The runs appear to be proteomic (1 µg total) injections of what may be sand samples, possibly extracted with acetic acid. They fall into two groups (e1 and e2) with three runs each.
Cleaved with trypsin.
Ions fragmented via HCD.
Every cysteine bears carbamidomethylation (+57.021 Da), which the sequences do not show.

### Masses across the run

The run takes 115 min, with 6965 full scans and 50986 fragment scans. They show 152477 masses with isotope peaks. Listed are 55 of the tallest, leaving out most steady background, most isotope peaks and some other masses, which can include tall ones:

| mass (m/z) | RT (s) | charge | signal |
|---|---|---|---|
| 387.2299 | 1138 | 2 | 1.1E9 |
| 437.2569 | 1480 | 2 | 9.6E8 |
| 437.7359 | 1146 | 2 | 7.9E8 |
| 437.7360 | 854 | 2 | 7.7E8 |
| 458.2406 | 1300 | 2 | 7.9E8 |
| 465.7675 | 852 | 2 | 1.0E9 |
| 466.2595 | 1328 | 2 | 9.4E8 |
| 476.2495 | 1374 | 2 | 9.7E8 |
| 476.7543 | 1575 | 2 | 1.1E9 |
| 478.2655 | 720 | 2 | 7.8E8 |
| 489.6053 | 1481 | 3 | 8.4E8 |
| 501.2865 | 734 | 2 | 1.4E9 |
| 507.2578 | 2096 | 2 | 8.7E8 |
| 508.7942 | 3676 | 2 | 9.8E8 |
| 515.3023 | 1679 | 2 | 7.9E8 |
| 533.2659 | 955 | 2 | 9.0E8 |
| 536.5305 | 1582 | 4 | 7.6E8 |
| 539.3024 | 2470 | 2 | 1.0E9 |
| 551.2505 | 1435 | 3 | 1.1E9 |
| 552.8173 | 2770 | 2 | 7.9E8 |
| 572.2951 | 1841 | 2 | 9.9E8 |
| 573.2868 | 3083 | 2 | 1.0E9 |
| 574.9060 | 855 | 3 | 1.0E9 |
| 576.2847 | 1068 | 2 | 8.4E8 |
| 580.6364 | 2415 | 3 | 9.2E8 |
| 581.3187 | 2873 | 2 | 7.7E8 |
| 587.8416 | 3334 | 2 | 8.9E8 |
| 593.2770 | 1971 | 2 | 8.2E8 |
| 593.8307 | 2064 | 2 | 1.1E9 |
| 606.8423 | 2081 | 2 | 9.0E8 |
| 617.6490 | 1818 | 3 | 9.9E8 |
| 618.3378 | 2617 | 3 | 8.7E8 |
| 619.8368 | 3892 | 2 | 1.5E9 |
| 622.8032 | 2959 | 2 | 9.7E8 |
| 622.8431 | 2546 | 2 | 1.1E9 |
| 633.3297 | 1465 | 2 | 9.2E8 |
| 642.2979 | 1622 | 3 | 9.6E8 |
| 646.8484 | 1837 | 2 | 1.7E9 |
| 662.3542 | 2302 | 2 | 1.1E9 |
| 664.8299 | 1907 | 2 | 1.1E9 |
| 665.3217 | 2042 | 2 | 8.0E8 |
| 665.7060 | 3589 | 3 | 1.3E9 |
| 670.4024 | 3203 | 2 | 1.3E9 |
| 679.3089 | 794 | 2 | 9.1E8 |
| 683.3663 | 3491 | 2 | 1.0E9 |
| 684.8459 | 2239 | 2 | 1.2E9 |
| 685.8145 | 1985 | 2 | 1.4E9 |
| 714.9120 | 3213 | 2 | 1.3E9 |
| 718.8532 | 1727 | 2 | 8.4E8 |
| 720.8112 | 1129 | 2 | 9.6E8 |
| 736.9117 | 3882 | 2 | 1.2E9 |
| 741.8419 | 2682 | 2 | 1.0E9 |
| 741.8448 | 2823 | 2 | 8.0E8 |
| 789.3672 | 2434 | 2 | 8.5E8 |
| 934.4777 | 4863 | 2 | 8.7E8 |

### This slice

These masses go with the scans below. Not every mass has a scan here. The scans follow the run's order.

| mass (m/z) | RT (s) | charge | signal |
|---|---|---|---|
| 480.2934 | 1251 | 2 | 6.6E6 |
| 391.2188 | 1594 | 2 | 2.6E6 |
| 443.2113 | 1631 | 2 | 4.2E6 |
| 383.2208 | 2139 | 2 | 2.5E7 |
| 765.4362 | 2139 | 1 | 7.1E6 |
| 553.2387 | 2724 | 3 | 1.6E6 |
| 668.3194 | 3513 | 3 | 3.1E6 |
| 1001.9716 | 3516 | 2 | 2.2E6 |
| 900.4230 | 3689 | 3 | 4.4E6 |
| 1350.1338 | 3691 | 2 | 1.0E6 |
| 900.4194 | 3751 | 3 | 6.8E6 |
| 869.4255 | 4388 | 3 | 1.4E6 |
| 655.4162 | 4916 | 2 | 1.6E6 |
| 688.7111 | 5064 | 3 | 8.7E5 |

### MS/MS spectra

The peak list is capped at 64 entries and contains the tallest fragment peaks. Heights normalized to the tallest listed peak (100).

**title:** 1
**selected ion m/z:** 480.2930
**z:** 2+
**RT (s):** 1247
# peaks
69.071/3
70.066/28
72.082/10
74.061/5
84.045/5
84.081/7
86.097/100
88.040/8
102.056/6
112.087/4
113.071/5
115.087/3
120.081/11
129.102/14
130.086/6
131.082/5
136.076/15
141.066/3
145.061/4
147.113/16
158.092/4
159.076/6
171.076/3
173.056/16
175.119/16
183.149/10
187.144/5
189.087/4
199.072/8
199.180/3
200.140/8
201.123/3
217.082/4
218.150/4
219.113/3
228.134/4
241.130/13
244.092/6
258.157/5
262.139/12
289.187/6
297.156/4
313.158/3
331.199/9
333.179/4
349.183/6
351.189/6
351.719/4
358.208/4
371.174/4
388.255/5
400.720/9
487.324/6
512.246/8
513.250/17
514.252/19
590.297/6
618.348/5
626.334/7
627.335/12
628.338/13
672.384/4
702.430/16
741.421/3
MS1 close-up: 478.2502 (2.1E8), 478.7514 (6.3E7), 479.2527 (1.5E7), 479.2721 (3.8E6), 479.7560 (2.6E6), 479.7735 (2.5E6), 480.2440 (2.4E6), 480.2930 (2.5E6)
Proposed sequence: unknown

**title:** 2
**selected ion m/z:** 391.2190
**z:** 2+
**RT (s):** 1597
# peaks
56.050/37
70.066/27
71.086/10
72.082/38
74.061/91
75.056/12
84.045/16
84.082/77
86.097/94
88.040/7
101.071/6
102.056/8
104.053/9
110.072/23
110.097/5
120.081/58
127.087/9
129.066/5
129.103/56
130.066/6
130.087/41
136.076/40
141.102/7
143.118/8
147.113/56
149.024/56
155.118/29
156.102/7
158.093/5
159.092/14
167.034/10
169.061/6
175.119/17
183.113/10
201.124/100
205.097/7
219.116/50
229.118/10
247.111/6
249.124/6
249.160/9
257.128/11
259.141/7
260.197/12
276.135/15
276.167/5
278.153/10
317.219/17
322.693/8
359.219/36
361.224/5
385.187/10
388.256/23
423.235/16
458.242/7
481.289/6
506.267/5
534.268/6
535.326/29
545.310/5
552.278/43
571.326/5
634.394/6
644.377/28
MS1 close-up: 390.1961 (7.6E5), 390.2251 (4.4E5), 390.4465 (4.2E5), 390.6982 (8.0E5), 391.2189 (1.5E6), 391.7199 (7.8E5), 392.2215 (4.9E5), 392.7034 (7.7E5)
Proposed sequence: M(+15.99)VFAGLK (0.99)
Fragment annotation: immonium V 72.082, immonium K-NH3 84.082, immonium L/I 86.097, immonium M 104.053, immonium F 120.081, y1-H2O+ 129.103, y1-NH3+ 130.087, y1+ 147.113, b2-CH4SO+ 183.113, a2+ 219.116, b2+ 247.111, y2+ 260.197, int FAG 276.135, y3+ 317.219, parent-CH4SO++ 359.219, y4+ 388.256, b5-CH4SO+ 458.242, y5+ 535.326, b6-CH4SO+ 571.326, y6+ 634.394

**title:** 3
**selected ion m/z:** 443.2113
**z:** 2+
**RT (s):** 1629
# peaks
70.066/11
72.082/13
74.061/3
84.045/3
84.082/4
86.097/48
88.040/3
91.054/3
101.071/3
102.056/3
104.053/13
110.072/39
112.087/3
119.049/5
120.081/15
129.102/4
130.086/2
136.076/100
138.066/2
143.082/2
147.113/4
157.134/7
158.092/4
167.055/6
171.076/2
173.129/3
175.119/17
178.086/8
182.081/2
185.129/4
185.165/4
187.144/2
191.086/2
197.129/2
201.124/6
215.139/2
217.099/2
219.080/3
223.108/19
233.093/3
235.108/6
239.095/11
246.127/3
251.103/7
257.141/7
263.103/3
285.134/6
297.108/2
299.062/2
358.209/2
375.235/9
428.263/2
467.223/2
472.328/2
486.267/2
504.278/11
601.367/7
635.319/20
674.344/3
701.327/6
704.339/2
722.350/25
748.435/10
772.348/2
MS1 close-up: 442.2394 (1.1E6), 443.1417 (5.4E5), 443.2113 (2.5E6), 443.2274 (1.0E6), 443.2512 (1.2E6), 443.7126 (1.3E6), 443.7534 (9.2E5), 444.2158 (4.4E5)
Proposed sequence: YSMESLR (0.90)
Fragment annotation: immonium E-H2O 84.045, immonium L/I 86.097, immonium E 102.056, immonium M 104.053, immonium R-NH3 112.087, immonium Y 136.076, y1-NH3+ 158.092, int SL-CO 173.129, y1+ 175.119, int SM-CO 191.086, int SL 201.124, int SM 219.080, a2+ 223.108, b2-H2O+ 233.093, b2+ 251.103, y3-NH3+ 358.209, y3+ 375.235, y4-H2O+ 486.267, y4+ 504.278, y5+ 635.319, y6-H2O+ 704.339, y6+ 722.350

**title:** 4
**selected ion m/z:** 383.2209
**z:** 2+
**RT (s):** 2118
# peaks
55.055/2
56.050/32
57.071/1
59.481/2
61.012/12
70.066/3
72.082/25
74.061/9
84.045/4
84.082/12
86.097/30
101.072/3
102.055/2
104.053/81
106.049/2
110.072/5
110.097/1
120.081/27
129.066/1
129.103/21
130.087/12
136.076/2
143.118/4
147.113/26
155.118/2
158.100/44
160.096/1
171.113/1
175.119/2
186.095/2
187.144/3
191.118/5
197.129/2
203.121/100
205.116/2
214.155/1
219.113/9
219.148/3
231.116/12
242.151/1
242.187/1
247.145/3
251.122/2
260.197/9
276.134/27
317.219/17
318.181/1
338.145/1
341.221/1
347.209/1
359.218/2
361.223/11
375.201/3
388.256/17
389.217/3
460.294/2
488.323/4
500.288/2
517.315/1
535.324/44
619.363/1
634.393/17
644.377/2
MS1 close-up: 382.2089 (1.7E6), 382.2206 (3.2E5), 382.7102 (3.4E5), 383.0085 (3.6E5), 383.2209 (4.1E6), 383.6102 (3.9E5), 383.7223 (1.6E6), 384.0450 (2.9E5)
Against scan 2, this peptide measures about 16.00 Da lighter. Shared peaks include that scan's y1+, y2+, y3+, y4+, y5+ and y6+. Moved by the same mass: that scan's b2+ to 231.116.
Proposed sequence: MVFAGLK (0.99)
Fragment annotation: immonium V 72.082, immonium K-NH3 84.082, immonium L/I 86.097, int AG-CO 101.072, immonium M 104.053, immonium F 120.081, int AG 129.066, y1-H2O+ 129.103, y1-NH3+ 130.087, int GL-CO 143.118, y1+ 147.113, int GL 171.113, int FA-CO 191.118, a2+ 203.121, int FA 219.113, int VF-CO 219.148, b2+ 231.116, int AGL 242.151, y2-H2O+ 242.187, int VF 247.145, y2+ 260.197, int FAG 276.134, y3+ 317.219, int VFA 318.181, int VFAG 375.201, y4+ 388.256, int FAGL 389.217, y5+ 535.324, y6+ 634.393

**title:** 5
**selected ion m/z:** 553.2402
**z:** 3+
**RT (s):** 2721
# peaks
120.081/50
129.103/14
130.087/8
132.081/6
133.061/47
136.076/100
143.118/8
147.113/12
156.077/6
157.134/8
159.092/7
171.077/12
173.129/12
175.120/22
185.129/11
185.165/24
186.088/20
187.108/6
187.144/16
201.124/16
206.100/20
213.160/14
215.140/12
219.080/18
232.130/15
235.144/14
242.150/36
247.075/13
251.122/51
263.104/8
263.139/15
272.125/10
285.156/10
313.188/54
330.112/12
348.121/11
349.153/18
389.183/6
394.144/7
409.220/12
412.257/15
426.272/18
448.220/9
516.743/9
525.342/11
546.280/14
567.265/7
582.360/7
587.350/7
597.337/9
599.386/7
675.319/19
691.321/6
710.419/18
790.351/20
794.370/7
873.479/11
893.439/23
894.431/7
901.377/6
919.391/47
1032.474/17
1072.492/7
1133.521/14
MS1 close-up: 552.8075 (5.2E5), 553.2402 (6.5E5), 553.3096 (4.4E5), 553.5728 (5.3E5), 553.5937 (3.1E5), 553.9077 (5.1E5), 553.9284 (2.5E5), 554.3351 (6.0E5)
Proposed sequence: MFDMTIEDEHYAR (0.98)
Fragment annotation: immonium F 120.081, immonium Y 136.076, y1+ 175.120, a2+ 251.122, int DMT-H2O 330.112, int DMT 348.121, b3+ 394.144, y3+ 409.220, y8++ 516.743, y4+ 546.280, y9++ 567.265, y5+ 675.319, y6+ 790.351, y7-H2O+ 901.377, y7+ 919.391, y8+ 1032.474, y9+ 1133.521

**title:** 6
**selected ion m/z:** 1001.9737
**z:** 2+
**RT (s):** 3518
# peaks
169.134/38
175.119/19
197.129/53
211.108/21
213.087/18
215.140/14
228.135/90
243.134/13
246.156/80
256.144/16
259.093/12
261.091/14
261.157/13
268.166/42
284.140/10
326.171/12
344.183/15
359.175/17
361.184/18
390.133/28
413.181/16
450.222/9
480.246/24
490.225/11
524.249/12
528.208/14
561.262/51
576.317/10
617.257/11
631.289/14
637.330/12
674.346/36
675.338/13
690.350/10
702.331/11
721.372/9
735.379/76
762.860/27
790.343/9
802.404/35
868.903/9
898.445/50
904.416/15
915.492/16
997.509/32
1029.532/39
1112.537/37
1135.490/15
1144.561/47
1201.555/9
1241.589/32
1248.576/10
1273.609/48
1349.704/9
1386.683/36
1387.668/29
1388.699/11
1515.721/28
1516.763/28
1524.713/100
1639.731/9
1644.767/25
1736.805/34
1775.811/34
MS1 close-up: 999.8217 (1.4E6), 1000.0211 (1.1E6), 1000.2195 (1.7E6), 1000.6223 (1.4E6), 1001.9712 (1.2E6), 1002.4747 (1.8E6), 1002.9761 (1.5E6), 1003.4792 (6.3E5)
Proposed sequence: VQMEELEDNLQIAEDAR (0.99)
Fragment annotation: y1+ 175.119, b2-NH3+ 211.108, int EL-CO 215.140, b2+ 228.135, int EL 243.134, y2+ 246.156, int EE 259.093, int ME 261.091, b3+ 359.175, y3+ 361.184, int MEE 390.133, y4+ 490.225, y5+ 561.262, b5+ 617.257, y6+ 674.346, y7+ 802.404, y8+ 915.492, y9+ 1029.532, y10+ 1144.561, y11+ 1273.609, y12+ 1386.683, y13+ 1515.721, y14+ 1644.767, y15+ 1775.811

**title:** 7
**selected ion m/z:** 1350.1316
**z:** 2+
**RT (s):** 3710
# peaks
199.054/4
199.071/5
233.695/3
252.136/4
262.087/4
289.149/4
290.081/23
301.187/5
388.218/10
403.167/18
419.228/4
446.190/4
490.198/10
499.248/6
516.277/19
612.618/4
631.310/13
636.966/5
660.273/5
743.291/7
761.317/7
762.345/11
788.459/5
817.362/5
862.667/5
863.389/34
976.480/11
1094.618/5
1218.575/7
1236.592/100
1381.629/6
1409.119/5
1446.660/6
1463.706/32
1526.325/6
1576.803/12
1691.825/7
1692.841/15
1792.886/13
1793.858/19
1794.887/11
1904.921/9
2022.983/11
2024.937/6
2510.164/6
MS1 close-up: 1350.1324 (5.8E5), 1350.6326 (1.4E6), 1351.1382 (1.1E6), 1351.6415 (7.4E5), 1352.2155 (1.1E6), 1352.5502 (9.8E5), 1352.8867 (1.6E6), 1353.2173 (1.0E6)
Proposed sequence: CELSSTTQTDINLPYITMDQSGPK (0.99)
Fragment annotation: a2+ 262.087, b2+ 290.081, y3+ 301.187, y4+ 388.218, b3+ 403.167, int TQTD 446.190, b4+ 490.198, y5-NH3+ 499.248, y5+ 516.277, y6+ 631.310, b6-H2O+ 660.273, b7-H2O+ 761.317, y7+ 762.345, y8+ 863.389, y9+ 976.480, y11-H2O+ 1218.575, y11+ 1236.592, b13-NH3+ 1446.660, y13+ 1463.706, y14+ 1576.803, y15+ 1691.825, y16+ 1792.886

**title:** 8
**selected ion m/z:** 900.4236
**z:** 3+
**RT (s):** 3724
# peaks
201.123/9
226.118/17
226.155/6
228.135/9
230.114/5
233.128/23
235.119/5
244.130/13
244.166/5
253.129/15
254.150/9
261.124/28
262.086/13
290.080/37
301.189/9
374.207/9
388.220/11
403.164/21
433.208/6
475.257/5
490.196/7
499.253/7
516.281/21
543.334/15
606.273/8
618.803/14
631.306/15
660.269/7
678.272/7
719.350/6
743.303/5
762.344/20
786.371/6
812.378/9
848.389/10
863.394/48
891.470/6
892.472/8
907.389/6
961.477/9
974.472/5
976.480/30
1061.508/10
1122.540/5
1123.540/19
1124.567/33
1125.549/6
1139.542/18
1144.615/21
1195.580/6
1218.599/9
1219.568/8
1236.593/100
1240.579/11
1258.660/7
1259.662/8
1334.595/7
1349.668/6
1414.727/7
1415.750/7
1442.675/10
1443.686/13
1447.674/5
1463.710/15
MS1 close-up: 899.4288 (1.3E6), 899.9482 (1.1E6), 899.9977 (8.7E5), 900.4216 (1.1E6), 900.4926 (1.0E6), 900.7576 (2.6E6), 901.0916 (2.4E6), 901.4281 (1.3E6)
The same neutral mass as scan 7, at another charge and at about the same time. Recurring here: that scan's y4+, y5+, y6+, y7+, y8+, y9+, y11+ and y13+.
Proposed sequence: CELSSTTQTDINLPYITMDQSGPK (0.99)
Fragment annotation: int LS 201.123, y2-H2O+ 226.155, int IN 228.135, int TQ 230.114, int PY-CO 233.128, y2+ 244.166, int PY 261.124, a2+ 262.086, b2+ 290.080, y3+ 301.189, int LPY 374.207, y4+ 388.220, b3+ 403.164, int PYIT 475.257, b4+ 490.196, y5-NH3+ 499.253, y5+ 516.281, y11++ 618.803, y6+ 631.306, b6-H2O+ 660.269, b6+ 678.272, y7+ 762.344, y8+ 863.394, b8+ 907.389, y9+ 976.480, y10+ 1139.542, y11-H2O+ 1218.599, y11-NH3+ 1219.568, y11+ 1236.593, y12+ 1349.668, y13+ 1463.710

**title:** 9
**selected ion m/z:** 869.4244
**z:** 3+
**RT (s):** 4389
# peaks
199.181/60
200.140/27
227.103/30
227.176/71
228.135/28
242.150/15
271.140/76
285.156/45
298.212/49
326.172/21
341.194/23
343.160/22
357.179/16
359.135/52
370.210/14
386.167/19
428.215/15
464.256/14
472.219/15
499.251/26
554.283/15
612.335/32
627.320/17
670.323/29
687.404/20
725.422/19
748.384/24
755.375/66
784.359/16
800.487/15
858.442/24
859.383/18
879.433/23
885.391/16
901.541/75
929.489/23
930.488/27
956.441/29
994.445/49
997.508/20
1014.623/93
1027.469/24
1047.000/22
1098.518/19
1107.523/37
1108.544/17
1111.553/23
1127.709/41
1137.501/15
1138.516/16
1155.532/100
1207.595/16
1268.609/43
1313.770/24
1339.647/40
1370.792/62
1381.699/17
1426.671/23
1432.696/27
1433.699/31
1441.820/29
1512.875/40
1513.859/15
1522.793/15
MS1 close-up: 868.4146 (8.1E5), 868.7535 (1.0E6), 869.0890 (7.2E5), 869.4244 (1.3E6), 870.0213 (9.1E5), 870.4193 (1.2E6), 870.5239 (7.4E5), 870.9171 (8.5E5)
Proposed sequence: GNVVFVSSVAGYSPMNEIGAYSVMK (0.90)
Fragment annotation: b3+ 271.140, b4+ 370.210, y4+ 464.256, y9++ 499.251, y5+ 627.320, y12++ 670.323, y7+ 755.375, y9+ 997.508, y10+ 1111.553, y12+ 1339.647, y13+ 1426.671
Likely also present: ILAAGGEIITLDQLALK, 2+, precursor 870.02. Ions: b2+ 227.176, b3+ 298.212, b7+ 612.335, y6+ 687.404, b8+ 725.422, y7+ 800.487, y8+ 901.541, y9+ 1014.623, y10+ 1127.709, y12+ 1313.770, y13+ 1370.792, y15+ 1512.875

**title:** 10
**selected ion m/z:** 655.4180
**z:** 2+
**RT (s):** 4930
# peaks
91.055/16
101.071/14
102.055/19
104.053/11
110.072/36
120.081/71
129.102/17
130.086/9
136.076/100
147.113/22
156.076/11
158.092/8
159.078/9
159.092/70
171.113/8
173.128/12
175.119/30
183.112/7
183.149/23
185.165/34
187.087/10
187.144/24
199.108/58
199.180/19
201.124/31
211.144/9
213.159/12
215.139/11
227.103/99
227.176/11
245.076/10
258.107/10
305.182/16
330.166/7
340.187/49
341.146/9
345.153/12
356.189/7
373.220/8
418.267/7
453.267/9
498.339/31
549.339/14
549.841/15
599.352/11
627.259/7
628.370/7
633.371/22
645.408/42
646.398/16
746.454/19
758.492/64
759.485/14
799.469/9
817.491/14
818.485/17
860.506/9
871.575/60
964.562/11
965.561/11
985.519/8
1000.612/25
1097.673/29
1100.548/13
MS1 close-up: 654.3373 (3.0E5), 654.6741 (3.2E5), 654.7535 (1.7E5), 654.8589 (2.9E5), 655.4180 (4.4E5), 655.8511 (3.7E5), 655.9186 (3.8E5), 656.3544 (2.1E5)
Proposed sequence: LVPEIIFPLLR (0.99)
Fragment annotation: immonium E 102.055, immonium F 120.081, y1-NH3+ 158.092, y1+ 175.119, a2+ 185.165, b2+ 213.159, int PEI 340.187, int PEII 453.267, y4+ 498.339, y9++ 549.339, y9++ iso1 549.841, y5+ 645.408, y6+ 758.492, y7+ 871.575, y8+ 1000.612, y9+ 1097.673

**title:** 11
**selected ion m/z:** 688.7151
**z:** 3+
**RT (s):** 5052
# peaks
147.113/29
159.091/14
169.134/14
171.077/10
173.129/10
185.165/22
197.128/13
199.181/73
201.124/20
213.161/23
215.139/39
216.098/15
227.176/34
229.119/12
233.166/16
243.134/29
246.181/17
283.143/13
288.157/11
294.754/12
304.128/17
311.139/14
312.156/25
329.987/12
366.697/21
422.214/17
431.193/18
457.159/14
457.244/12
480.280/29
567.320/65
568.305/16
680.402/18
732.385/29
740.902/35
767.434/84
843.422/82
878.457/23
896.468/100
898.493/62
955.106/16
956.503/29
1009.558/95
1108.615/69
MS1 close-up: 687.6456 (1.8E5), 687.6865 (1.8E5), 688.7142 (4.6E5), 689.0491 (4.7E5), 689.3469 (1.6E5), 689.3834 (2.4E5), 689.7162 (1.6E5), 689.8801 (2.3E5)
Proposed sequence: LLGESTNQIVLESISSFVK (0.99)
Fragment annotation: y1+ 147.113, int SI-CO 173.129, int IV-CO 185.165, y3++ 197.128, a2+ 199.181, int SI 201.124, int IV 213.161, int LE-CO 215.139, int TN 216.098, b2+ 227.176, int LE 243.134, y2+ 246.181, int SIS 288.157, int TNQI 457.244, y4+ 480.280, y5+ 567.320, y6+ 680.402, y7+ 767.434, b8+ 843.422, y8-H2O+ 878.457, y8+ 896.468, b9+ 956.503, y9+ 1009.558, y10+ 1108.615

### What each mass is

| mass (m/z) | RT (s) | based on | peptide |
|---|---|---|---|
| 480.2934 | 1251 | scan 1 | not assigned |
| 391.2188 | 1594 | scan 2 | M(+15.99)VFAGLK |
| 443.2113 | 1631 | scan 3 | YSMESLR |
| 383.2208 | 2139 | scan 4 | MVFAGLK |
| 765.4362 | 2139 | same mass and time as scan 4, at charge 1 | MVFAGLK |
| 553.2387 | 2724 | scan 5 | MFDMTIEDEHYAR |
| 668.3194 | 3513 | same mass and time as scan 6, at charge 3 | VQMEELEDNLQIAEDAR |
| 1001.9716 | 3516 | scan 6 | VQMEELEDNLQIAEDAR |
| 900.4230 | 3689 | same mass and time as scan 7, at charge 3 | CELSSTTQTDINLPYITMDQSGPK |
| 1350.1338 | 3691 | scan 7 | CELSSTTQTDINLPYITMDQSGPK |
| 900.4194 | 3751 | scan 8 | CELSSTTQTDINLPYITMDQSGPK |
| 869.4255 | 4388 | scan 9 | GNVVFVSSVAGYSPMNEIGAYSVMK |
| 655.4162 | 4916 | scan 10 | LVPEIIFPLLR |
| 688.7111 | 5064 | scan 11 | LLGESTNQIVLESISSFVK |